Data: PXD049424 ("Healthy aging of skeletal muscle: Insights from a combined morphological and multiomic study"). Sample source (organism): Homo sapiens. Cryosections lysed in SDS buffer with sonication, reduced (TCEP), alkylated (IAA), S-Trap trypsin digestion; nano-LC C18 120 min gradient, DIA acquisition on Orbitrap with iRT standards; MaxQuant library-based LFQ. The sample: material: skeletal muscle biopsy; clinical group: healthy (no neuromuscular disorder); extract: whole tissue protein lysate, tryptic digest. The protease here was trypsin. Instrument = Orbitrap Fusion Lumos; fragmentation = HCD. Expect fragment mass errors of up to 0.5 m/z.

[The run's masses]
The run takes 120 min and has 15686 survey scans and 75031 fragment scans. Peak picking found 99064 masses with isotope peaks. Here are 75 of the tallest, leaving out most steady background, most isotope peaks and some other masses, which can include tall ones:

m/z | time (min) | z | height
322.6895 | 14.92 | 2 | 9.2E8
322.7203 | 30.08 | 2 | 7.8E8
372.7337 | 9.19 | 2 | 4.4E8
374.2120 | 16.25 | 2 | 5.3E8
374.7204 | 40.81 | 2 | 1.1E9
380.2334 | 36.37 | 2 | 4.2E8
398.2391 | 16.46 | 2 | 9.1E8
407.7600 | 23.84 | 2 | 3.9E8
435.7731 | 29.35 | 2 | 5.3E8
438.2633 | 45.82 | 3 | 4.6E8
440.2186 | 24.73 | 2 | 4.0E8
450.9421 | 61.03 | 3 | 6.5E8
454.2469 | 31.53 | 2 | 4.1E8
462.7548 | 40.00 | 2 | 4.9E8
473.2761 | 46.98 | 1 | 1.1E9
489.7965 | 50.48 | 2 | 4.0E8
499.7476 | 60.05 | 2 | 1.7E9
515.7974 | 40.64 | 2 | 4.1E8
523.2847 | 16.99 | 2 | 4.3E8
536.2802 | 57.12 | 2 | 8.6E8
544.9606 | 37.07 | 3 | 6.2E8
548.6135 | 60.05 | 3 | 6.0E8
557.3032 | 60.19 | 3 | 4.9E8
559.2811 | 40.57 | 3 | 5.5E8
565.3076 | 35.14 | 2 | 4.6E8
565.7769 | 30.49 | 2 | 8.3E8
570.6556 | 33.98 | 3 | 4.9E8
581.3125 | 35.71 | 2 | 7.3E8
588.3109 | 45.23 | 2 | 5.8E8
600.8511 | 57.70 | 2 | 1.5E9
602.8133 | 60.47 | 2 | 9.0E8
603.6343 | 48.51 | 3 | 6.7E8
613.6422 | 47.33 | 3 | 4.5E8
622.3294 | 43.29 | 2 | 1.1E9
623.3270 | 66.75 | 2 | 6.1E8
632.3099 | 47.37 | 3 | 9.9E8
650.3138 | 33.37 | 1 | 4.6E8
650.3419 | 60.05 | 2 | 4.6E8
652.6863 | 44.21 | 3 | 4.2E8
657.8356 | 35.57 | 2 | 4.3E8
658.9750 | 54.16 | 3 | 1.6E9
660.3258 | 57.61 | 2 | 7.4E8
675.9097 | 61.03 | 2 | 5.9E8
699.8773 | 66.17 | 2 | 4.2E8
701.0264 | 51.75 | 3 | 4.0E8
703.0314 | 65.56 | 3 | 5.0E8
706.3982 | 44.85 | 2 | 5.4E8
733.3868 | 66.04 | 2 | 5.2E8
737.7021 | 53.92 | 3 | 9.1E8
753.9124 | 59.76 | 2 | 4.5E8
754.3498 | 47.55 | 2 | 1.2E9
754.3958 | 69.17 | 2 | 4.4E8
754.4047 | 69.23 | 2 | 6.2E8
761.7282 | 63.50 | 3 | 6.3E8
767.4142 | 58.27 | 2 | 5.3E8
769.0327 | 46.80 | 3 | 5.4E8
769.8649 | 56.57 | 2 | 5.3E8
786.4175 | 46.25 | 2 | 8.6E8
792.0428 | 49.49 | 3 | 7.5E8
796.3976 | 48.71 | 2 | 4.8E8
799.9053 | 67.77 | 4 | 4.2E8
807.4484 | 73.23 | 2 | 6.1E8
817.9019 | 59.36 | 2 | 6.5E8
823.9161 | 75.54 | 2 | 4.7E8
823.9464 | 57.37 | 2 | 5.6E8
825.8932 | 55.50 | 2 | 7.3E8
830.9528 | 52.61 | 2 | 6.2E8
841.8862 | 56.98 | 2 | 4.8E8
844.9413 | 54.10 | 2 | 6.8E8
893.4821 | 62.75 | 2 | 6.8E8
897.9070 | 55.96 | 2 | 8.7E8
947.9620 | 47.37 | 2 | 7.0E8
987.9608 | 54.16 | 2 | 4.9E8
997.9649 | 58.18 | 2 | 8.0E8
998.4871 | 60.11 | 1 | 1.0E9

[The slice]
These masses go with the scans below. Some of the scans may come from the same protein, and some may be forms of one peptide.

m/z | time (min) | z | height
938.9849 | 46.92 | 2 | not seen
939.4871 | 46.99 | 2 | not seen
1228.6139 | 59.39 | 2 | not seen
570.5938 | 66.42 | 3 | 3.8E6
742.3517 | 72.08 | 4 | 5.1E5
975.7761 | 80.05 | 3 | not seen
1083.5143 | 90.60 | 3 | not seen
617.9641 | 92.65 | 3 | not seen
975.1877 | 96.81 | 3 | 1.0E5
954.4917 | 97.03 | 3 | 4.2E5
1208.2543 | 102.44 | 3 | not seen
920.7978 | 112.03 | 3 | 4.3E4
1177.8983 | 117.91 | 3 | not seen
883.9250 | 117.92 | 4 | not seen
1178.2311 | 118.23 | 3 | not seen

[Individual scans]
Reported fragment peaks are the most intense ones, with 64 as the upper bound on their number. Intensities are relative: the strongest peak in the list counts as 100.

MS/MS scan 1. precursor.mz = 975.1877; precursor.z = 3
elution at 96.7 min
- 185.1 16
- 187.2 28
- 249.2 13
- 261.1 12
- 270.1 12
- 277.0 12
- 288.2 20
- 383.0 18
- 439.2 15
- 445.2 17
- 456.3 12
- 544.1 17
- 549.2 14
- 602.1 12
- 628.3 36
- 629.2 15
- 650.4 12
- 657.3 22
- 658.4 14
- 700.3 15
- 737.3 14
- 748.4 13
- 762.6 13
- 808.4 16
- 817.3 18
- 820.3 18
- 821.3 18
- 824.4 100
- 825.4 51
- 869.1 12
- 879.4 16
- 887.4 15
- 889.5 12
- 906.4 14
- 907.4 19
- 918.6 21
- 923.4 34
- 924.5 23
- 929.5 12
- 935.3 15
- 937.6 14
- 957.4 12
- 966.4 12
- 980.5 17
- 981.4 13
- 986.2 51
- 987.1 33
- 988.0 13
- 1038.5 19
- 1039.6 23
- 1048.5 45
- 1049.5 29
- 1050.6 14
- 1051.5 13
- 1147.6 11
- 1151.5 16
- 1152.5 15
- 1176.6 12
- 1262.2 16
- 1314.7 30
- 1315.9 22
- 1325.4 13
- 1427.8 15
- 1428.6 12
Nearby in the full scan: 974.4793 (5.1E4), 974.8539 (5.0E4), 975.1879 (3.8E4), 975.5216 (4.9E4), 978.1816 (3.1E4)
Top hit: SVTIC[+57.0215]DYLPPHLVIYIDVPVPEVQR with an M+1 precursor
Probability: 90%
Protein: NADH dehydrogenase [ubiquinone] 1 alpha subcomplex subunit 10, mitochondrial (NDUFA10, O95299)
Fragment matches:
628.3,y5
824.4,y7
923.4,y8
1038.5,y9
1151.5,y10
1314.7,y11
1427.8,y12
820.3,y14(2+)
937.6,y16(2+)
986.2,y17(2+)
879.4,y22(3+)
187.2,b2
288.2,b3
748.4,b13(2+)
906.4,y8-17
270.1,b3-18
629.2,y5 13C
825.4,y7 13C
924.5,y8 13C
1152.5,y10 13C
1315.9,y11 13C
1428.6,y12 13C

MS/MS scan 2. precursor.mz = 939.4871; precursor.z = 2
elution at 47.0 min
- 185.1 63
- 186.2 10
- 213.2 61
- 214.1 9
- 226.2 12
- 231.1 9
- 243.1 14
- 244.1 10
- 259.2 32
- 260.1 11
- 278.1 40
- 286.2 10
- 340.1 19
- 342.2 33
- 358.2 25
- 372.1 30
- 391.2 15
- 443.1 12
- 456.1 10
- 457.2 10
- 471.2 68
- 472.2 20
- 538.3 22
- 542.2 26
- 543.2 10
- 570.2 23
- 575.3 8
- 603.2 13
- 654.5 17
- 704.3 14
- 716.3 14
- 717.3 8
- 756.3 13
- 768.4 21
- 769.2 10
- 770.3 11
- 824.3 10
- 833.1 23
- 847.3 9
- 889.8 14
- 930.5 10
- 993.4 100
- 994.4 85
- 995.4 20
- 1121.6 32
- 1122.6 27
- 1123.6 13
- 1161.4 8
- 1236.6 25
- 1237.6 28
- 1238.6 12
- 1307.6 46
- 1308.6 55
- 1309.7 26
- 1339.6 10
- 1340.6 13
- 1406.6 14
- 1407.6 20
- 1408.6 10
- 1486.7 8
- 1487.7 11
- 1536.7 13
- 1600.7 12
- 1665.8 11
Top hit: VLEEVADKPQ[+0.9840]TEFLMK
Probability: 95%
Protein: Tripartite motif-containing protein 72 (TRIM72, Q6ZMU5)
Fragment matches:
278.1,y2
391.2,y3
538.3,y4
768.4,y6
994.4,y8
1237.6,y10
1308.6,y11
1407.6,y12
704.3,y12(2+)
1536.7,y13
1665.8,y14
213.2,b2
342.2,b3
471.2,b4
570.2,b5
756.3,b7
1340.6,b12
1487.7,b13
1600.7,b14
185.1,a2
542.2,a5
930.5,precursor-18(2+)
472.2,b4 13C
769.2,y6 13C
995.4,y8 13C
1238.6,y10 13C
1309.7,y11 13C
1408.6,y12 13C

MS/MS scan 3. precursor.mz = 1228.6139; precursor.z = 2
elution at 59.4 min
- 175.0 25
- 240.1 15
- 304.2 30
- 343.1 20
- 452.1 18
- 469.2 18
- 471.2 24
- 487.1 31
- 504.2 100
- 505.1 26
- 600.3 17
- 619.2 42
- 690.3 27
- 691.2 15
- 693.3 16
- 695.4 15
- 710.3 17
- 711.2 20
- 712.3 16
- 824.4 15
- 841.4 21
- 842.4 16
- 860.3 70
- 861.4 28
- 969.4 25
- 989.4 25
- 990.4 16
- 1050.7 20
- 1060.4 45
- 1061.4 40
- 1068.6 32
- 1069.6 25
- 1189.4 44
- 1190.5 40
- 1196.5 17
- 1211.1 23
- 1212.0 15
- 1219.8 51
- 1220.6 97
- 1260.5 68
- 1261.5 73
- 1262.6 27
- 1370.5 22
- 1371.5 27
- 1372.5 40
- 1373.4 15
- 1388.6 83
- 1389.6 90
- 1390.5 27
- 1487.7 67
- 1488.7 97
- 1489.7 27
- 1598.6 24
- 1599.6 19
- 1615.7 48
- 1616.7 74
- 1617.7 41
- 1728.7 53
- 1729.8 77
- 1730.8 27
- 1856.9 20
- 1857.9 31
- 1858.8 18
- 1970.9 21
Top hit: EKNDLQLQVQAEADALADAEER
Probability: 90%
Protein: Myosin-4 (MYH4, Q9Y623)
Fragment matches:
175.0,y1
304.2,y2
504.2,y4
619.2,y5
690.3,y6
989.4,y9
1060.4,y10
1189.4,y11
1260.5,y12
1388.6,y13
1487.7,y14
1615.7,y15
1728.7,y16
1856.9,y17
487.1,b4
600.3,b5
841.4,b7
969.4,b8
1068.6,b9
1196.5,b10
1370.5,y13-18
1371.5,y13-17
1598.6,y15-17
240.1,b2-18
469.2,b4-18
710.3,b6-18
711.2,b6-17
824.4,b7-17
1219.8,precursor-18(2+)
505.1,y4 13C
691.2,y6 13C
990.4,y9 13C
1069.6,b9 13C
1190.5,y11 13C
1389.6,y13 13C
1599.6,y15-17 13C

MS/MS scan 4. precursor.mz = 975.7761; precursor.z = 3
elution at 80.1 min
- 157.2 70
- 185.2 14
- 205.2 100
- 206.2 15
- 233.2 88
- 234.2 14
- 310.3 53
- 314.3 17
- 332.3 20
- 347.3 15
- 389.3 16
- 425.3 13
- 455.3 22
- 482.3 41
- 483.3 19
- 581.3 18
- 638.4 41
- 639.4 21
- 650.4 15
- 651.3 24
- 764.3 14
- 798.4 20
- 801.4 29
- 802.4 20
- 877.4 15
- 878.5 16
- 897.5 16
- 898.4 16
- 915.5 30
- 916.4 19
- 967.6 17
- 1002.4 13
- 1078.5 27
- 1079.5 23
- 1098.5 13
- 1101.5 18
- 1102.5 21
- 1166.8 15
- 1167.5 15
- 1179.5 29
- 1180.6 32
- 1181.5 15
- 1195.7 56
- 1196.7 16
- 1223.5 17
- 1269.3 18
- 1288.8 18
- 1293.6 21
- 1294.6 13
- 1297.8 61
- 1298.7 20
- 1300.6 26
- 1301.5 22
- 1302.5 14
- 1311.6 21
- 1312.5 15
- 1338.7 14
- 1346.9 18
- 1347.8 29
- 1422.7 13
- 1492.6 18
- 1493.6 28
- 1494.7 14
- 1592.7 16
Top hit: TMVGFGPEDDHFVAELTYN[+0.9840]YGVGDYK
Probability: 70%
Protein: Glyoxalase domain-containing protein 4 (GLOD4, Q9HC38), if the peptide is right
Fragment matches:
310.3,y2
425.3,y3
482.3,y4
581.3,y5
638.4,y6
801.4,y7
1079.5,y9
1180.6,y10
1293.6,y11
1422.7,y12
1493.6,y13
1592.7,y14
1195.7,y21(2+)
1269.3,y22(2+)
1297.8,y23(2+)
233.2,b2
332.3,b3
389.3,b4
1288.8,y23-18(2+)
314.3,b3-18
205.2,a2
639.4,y6 13C
1181.5,y10 13C
1294.6,y11 13C
1494.7,y13 13C

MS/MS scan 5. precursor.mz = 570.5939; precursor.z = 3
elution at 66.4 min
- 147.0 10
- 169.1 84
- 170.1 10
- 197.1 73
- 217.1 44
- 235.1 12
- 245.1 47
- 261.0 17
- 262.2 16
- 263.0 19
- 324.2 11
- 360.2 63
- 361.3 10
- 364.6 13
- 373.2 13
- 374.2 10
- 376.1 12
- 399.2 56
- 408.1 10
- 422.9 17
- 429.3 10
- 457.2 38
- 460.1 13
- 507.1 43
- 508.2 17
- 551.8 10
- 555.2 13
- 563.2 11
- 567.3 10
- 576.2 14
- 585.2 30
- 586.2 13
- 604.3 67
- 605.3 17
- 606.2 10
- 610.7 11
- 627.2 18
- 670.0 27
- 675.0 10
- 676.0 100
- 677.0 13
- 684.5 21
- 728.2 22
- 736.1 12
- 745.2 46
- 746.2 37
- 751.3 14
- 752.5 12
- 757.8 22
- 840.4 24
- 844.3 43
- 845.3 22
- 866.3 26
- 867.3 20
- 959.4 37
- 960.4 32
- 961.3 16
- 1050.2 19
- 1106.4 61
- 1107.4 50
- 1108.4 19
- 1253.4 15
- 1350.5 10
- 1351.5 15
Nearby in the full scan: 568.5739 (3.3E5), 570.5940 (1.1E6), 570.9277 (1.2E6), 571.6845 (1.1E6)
Top hit: PVYPFFDVC[+57.0215]WHDK
Probability: 90%
Protein: Tripartite motif-containing protein 72 (TRIM72, Q6ZMU5)
Fragment matches:
147.0,y1
399.2,y3
585.2,y4
745.2,y5
373.2,y5(2+)
844.3,y6
422.9,y6(2+)
959.4,y7
1106.4,y8
1253.4,y9
627.2,y9(2+)
1350.5,y10
676.0,y10(2+)
197.1,b2
360.2,b3
457.2,b4
604.3,b5
751.3,b6
376.1,b6(2+)
866.3,b7
563.2,b9(2+)
728.2,y5-17
169.1,a2
429.3,a4
576.2,a5
361.3,b3 13C
605.3,b5 13C
845.3,y6 13C
1107.4,y8 13C

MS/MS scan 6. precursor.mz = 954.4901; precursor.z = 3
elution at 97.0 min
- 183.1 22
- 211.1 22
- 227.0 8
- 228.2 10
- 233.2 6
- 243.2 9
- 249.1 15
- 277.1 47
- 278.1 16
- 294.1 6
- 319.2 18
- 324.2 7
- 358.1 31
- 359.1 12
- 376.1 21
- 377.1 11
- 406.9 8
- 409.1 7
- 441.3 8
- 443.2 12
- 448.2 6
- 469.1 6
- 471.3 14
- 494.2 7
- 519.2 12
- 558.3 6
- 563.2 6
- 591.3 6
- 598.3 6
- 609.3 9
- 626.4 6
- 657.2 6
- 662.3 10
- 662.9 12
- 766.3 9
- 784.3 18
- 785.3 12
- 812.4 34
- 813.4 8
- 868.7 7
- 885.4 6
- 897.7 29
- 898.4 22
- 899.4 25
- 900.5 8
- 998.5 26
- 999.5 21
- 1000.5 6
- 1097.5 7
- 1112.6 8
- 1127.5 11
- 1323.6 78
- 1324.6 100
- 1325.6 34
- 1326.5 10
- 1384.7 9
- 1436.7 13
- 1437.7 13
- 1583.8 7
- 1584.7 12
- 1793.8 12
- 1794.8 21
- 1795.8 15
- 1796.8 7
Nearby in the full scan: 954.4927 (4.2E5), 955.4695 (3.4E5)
Top hit: FEVLNYTSIPIFLPEVTIGAHQ[+0.9840]TDR
Probability: 55%
Alternative assignments: FEVLN[+0.9840]YTSIPIFLPEVTIGAHQTDR (confidence 5%)
The site of the modification is ambiguous.
Protein: NADH dehydrogenase [ubiquinone] 1 alpha subcomplex subunit 10, mitochondrial (NDUFA10, O95299), if the peptide is right
Fragment matches (best match):
657.2,y5
785.3,y7
898.4,y8
999.5,y9
1324.6,y12
662.9,y12(2+)
1584.7,y14
1794.8,y16
998.5,y18(2+)
277.1,b2
376.1,b3
766.3,b6
358.1,b3-18
471.3,b4-18
249.1,a2
784.3,y14-17(2+) or y14-18(2+)
1000.5,y9 13C
1325.6,y12 13C
1795.8,y16 13C

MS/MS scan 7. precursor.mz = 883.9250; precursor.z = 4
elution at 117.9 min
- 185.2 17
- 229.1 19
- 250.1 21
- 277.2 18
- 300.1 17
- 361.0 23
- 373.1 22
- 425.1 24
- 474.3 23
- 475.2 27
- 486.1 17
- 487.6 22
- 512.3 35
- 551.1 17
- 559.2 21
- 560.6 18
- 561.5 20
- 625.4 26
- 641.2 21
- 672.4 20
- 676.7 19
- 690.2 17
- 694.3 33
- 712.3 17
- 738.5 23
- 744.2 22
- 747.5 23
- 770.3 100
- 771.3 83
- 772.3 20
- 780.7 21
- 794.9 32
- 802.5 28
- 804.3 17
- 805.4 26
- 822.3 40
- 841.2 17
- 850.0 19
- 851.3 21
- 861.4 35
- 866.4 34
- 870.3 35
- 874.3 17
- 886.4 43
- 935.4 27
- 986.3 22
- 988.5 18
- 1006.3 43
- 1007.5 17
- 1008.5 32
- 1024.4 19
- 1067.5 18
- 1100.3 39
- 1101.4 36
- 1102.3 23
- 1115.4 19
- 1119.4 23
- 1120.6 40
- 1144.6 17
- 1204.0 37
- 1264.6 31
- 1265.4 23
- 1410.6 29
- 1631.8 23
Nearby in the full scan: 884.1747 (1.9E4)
Top hit: FDTEEEAIAIANAADVGLAGYFYSQDPAQIWR with an M+1 precursor
Probability: 55%
Alternative assignments: FDTEEEAIAIANAADVGLAGYFYSQDPAQ[+0.9840]IWR (confidence 30%)
The extra dalton could be deamidation or an isotope peak.
Protein: Succinate-semialdehyde dehydrogenase, mitochondrial (ALDH5A1, P51649)
Fragment matches (best match):
361.0,y2
474.3,y3
770.3,y6
1100.3,y9
1410.6,y11
986.3,y17(2+)
822.3,b7
935.4,b8
1006.3,b9
1119.4,b10
475.2,b4-18
804.3,b7-18

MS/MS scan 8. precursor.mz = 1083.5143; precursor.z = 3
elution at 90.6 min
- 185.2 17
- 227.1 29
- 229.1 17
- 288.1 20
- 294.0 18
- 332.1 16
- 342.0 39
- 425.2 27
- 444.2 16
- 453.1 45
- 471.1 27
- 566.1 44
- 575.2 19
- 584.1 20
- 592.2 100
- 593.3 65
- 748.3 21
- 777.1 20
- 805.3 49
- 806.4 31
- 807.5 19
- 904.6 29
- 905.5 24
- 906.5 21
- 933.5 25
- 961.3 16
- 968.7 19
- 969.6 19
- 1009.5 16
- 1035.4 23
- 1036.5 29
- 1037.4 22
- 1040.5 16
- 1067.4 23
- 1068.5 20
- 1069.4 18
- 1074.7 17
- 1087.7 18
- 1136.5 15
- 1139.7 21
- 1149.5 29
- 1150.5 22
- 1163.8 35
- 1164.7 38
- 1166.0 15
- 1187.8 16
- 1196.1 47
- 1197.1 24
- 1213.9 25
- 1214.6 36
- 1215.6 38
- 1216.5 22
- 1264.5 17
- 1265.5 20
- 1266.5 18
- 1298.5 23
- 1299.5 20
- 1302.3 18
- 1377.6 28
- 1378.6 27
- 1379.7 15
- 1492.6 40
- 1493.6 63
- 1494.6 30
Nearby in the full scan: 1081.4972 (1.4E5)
Top hit: KGEFSGDDSLLDLDPEDTVFYVGGVPSNFK with an M+1 precursor
Probability: 75%
Protein: Laminin subunit alpha-4 (LAMA4, Q16363), if the peptide is right
Fragment matches:
294.0,y2
592.2,y5
748.3,y7
805.3,y8
1067.4,y10
1214.6,y11
1036.5,b10
1149.5,b11
1264.5,b12
1377.6,b13
1492.6,b14
444.2,b4-18
575.2,b11(2+) or y5-17
806.4,y8 13C
1037.4,b10 13C
1068.5,y10 13C
1150.5,b11 13C
1378.6,b13 13C

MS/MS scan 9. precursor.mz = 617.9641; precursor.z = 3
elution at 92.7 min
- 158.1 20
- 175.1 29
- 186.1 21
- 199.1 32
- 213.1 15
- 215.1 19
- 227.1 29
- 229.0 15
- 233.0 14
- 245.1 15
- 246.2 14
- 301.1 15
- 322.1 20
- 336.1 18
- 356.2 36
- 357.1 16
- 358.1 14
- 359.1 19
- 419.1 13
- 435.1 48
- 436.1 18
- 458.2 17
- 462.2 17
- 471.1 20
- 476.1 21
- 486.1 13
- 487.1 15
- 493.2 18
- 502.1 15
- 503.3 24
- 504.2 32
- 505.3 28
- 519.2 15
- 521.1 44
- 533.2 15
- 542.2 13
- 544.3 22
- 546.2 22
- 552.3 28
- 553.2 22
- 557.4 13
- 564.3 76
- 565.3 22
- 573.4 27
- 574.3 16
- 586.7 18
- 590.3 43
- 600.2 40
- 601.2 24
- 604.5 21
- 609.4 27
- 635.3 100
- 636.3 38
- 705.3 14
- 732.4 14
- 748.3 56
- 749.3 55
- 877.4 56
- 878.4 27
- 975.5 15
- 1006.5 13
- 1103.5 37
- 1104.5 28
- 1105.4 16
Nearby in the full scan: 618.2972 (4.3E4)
Top hit: NADGYIDPEELAEIFR
Probability: 99%
Protein: Troponin C, skeletal muscle (TNNC2, P02585)
Fragment matches:
175.1,y1
322.1,y2
435.1,y3
564.3,y4
635.3,y5
748.3,y6
877.4,y7
1006.5,y8
504.2,y8(2+)
1103.5,y9
552.3,y9(2+)
186.1,b2
301.1,b3
521.1,b5
975.5,b9
609.4,b11(2+)
600.2,b11-18(2+)
493.2,a5
158.1,a2 or y1-17
436.1,y3 13C
565.3,y4 13C
636.3,y5 13C
878.4,y7 13C

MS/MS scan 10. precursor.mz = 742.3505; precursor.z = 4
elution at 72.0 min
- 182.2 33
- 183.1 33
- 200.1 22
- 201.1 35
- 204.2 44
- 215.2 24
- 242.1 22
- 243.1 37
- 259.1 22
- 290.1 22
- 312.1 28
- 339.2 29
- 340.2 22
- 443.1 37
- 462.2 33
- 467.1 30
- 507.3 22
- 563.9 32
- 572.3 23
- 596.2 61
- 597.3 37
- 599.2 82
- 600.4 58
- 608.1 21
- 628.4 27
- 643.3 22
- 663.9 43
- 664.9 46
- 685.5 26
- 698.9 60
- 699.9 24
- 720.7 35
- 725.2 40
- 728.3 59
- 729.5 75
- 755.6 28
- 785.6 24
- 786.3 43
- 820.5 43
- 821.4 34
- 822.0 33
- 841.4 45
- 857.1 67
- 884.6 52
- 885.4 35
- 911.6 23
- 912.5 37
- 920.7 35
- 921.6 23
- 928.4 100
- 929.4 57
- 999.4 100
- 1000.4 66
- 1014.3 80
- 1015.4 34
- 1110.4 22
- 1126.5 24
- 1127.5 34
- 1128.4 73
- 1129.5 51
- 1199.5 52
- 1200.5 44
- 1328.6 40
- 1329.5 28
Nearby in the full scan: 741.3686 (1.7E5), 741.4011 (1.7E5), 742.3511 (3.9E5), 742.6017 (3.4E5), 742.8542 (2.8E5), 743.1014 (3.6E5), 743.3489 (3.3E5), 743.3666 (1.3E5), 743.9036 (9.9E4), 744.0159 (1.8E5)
Top hit: QLDHEKSELQTSLEEAEASLEHEEGK
Probability: 99%
Protein: Myosin-4 (MYH4, Q9Y623)
Fragment matches:
204.2,y2
462.2,y4
599.2,y5
728.3,y6
841.4,y7
928.4,y8
999.4,y9
1128.4,y10
1199.5,y11
1328.6,y12
664.9,y12(2+)
729.5,y13(2+)
786.3,y14(2+)
242.1,b2
312.1,b5(2+)
698.9,b12(2+)
755.6,b13(2+)
884.6,b15(2+)
1110.4,y10-18
339.2,b3-18
929.4,y8 13C
1129.5,y10 13C
1200.5,y11 13C
1329.5,y12 13C

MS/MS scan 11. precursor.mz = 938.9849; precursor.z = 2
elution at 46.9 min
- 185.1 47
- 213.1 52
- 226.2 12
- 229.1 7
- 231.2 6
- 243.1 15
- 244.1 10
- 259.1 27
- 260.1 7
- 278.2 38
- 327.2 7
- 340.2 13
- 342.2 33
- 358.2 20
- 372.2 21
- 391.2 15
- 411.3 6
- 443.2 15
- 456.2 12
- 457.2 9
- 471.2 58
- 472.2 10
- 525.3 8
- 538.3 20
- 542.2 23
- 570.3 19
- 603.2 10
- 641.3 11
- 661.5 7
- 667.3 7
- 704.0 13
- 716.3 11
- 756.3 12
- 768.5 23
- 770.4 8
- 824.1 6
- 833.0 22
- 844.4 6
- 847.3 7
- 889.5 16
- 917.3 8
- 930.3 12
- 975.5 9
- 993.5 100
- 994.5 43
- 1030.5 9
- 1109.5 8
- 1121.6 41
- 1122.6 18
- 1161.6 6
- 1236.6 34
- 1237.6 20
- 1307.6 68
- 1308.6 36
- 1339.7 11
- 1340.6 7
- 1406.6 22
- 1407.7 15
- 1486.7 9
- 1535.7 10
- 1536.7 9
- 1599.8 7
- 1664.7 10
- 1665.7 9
Compared with scan 2, this peptide measures about 1.00 Da lighter. Recurring here: that scan's b3, b4, b5, b7, y2, y3, y4 and y12(2+).
Top hit: VLEEVADKPQTEFLMK
Probability: 90%
Protein: Tripartite motif-containing protein 72 (TRIM72, Q6ZMU5)
Fragment matches:
278.2,y2
391.2,y3
538.3,y4
667.3,y5
993.5,y8
1121.6,y9
1236.6,y10
1307.6,y11
1406.6,y12
704.0,y12(2+)
1535.7,y13
1664.7,y14
833.0,y14(2+)
889.5,y15(2+)
213.1,b2
342.2,b3
471.2,b4
570.3,b5
641.3,b6
756.3,b7
1109.5,b10
1339.7,b12
1486.7,b13
1599.8,b14
975.5,y8-18
824.1,y14-18(2+)
661.5,b12-18(2+)
185.1,a2
443.2,a4
542.2,a5
768.5,y6 or y13(2+)
472.2,b4 13C
994.5,y8 13C
1122.6,y9 13C
1237.6,y10 13C
1308.6,y11 13C
1340.6,b12 13C
1407.7,y12 13C
1536.7,y13 13C
1665.7,y14 13C

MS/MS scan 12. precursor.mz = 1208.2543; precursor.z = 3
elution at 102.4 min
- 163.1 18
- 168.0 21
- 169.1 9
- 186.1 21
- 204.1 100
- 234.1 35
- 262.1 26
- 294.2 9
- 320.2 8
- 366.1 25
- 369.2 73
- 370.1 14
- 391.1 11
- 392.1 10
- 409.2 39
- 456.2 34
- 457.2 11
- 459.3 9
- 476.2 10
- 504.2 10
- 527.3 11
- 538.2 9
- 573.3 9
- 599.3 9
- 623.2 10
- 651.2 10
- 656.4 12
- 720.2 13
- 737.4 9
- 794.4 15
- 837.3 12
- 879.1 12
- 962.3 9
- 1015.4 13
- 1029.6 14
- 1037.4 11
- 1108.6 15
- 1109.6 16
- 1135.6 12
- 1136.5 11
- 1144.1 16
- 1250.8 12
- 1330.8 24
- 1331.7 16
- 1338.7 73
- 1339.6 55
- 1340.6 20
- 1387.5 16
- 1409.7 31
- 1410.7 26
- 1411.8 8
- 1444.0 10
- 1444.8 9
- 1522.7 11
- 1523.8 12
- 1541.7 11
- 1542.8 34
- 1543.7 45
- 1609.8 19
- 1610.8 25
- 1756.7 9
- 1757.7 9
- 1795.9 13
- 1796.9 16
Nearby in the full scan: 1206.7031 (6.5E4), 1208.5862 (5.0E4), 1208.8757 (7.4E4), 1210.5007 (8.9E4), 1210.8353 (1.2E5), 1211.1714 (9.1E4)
Top hit: NFFEPTLLC[+57.0215]NVTQDMLC[+57.0215]THEETFGPLAPVIK with an M+1 precursor
Probability: 85%
Protein: Succinate-semialdehyde dehydrogenase, mitochondrial (ALDH5A1, P51649)
Fragment matches:
456.2,y4
527.3,y5
737.4,y7
369.2,y7(2+)
794.4,y8
1029.6,y18(2+)
1144.1,y20(2+)
1250.8,y22(2+)
1330.8,y23(2+)
1387.5,y24(2+)
1444.0,y25(2+)
1542.8,y27(2+)
262.1,b2
409.2,b3
538.2,b4
391.1,b3-18
234.1,a2
962.3,b8 or b16(2+)
457.2,y4 13C

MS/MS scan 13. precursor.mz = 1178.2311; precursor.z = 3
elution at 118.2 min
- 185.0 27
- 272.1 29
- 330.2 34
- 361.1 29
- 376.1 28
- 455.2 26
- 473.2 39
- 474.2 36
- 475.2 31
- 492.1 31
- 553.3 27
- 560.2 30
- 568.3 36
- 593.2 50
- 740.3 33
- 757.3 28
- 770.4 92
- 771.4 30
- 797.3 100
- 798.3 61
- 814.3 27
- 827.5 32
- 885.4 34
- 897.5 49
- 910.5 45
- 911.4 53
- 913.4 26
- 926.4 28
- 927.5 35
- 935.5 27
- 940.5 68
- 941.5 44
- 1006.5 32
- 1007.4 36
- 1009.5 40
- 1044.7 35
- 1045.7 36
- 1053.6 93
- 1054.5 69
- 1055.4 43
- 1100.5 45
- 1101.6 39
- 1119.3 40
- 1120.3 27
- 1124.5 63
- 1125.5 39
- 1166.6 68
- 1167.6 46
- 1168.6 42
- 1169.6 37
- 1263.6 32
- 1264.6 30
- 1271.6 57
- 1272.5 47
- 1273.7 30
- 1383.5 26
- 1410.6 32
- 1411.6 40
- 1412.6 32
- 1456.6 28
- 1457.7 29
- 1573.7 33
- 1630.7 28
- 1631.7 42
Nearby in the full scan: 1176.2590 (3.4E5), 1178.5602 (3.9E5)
Top hit: FDTEEEAIAIANAADVGLAGYFYSQDPAQIWR with an M+1 precursor
Probability: 90%
Protein: Succinate-semialdehyde dehydrogenase, mitochondrial (ALDH5A1, P51649)
Fragment matches:
361.1,y2
770.4,y6
885.4,y7
1100.5,y9
1263.6,y10
1410.6,y11
1573.7,y12
1630.7,y13
376.1,b6(2+)
935.5,b8
1006.5,b9
1456.6,b28-18(2+)
771.4,y6 13C
1101.6,y9 13C
1264.6,y10 13C

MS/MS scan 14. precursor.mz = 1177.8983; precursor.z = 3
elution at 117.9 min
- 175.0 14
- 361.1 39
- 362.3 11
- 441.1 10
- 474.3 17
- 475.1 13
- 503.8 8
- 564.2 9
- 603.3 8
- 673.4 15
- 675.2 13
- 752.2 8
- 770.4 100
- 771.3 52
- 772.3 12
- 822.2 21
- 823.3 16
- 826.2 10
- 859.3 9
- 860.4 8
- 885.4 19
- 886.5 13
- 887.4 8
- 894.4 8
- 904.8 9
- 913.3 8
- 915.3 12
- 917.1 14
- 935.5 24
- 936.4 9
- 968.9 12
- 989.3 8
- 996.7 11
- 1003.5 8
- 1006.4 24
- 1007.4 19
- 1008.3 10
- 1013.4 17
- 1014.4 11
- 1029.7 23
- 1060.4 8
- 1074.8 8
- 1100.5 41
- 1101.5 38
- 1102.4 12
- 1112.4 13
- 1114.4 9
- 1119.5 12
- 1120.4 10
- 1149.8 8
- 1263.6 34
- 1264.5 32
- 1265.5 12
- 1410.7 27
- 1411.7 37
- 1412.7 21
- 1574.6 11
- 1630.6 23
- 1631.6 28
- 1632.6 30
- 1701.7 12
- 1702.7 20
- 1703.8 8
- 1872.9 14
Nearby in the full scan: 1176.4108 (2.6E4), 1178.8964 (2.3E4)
Top hit: FDTEEEAIAIANAADVGLAGYFYSQDPAQIWR
Probability: 99%
Protein: Succinate-semialdehyde dehydrogenase, mitochondrial (ALDH5A1, P51649)
Fragment matches:
175.0,y1
361.1,y2
474.3,y3
673.4,y5
770.4,y6
885.4,y7
1013.4,y8
1100.5,y9
1263.6,y10
1410.7,y11
1630.6,y13
1701.7,y14
1114.4,y20(2+)
822.2,b7
935.5,b8
1006.4,b9
503.8,b9(2+)
1119.5,b10
859.3,b17(2+)
362.3,y2 13C
771.3,y6 13C
886.5,y7 13C
1007.4,b9 13C
1014.4,y8 13C
1120.4,b10 13C
1264.5,y10 13C
1631.6,y13 13C

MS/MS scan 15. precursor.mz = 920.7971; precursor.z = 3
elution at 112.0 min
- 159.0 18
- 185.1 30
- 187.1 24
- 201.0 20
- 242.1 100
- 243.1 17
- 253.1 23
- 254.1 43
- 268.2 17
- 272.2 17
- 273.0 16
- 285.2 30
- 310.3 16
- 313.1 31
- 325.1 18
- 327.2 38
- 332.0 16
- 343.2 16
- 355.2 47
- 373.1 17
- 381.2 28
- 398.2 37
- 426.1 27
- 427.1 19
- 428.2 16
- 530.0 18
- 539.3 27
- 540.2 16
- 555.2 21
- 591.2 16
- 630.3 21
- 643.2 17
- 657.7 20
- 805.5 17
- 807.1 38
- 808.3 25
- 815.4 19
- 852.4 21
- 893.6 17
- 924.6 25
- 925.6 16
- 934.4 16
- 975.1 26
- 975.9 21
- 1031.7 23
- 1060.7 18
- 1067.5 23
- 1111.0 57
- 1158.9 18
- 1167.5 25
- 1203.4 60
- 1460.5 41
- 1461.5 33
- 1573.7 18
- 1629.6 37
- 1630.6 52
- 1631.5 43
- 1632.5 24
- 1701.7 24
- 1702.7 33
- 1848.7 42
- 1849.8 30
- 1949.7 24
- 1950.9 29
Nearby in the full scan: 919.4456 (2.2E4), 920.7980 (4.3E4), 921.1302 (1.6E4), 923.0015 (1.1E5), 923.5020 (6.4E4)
Top hit: AGLLALSALTFAGLCYFNYHDVGICK
Probability: 90%
Protein: Succinate dehydrogenase [ubiquinone] cytochrome b small subunit, mitochondrial (SDHD, O14521)
Fragment matches:
934.4,y8
1702.7,y15
1203.4,y22(2+)
242.1,b3
355.2,b4
426.1,b5
539.3,b6
530.0,b11(2+)
327.2,a4
398.2,a5

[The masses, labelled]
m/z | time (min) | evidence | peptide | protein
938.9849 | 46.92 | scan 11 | VLEEVADKPQTEFLMK | TRIM72
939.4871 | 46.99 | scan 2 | VLEEVADKPQ[+0.9840]TEFLMK | TRIM72
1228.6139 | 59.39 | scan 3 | EKNDLQLQVQAEADALADAEER | MYH4
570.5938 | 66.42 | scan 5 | PVYPFFDVC[+57.0215]WHDK | TRIM72
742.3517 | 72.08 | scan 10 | QLDHEKSELQTSLEEAEASLEHEEGK | MYH4
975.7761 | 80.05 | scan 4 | TMVGFGPEDDHFVAELTYN[+0.9840]YGVGDYK (uncertain) | GLOD4, if the peptide is right
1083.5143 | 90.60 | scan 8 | KGEFSGDDSLLDLDPEDTVFYVGGVPSNFK with an M+1 precursor (uncertain) | LAMA4, if the peptide is right
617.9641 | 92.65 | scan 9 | NADGYIDPEELAEIFR | TNNC2
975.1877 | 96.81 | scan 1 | SVTIC[+57.0215]DYLPPHLVIYIDVPVPEVQR with an M+1 precursor | NDUFA10
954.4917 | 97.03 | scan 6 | FEVLNYTSIPIFLPEVTIGAHQ[+0.9840]TDR (uncertain) | NDUFA10, if the peptide is right
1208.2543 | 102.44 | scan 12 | NFFEPTLLC[+57.0215]NVTQDMLC[+57.0215]THEETFGPLAPVIK with an M+1 precursor | ALDH5A1
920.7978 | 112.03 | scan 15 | AGLLALSALTFAGLCYFNYHDVGICK | SDHD
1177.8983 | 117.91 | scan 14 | FDTEEEAIAIANAADVGLAGYFYSQDPAQIWR | ALDH5A1
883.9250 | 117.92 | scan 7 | FDTEEEAIAIANAADVGLAGYFYSQDPAQIWR with an M+1 precursor (uncertain) | ALDH5A1
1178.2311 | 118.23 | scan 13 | FDTEEEAIAIANAADVGLAGYFYSQDPAQIWR with an M+1 precursor | ALDH5A1

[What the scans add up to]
- Scans 2, 5 and 11: 2 peptides of Tripartite motif-containing protein 72 (TRIM72, Q6ZMU5). These scans cover residues 225-240 and 448-460 of its 477 residues.
- Scans 3 and 10: 2 peptides of Myosin-4 (MYH4, Q9Y623). These scans cover residues 887-908 and 1536-1561 of its 1939 residues.
- Scans 7, 12, 13 and 14: 2 peptides of Succinate-semialdehyde dehydrogenase, mitochondrial (ALDH5A1, P51649). These scans cover residues 418-480 of its 535 residues.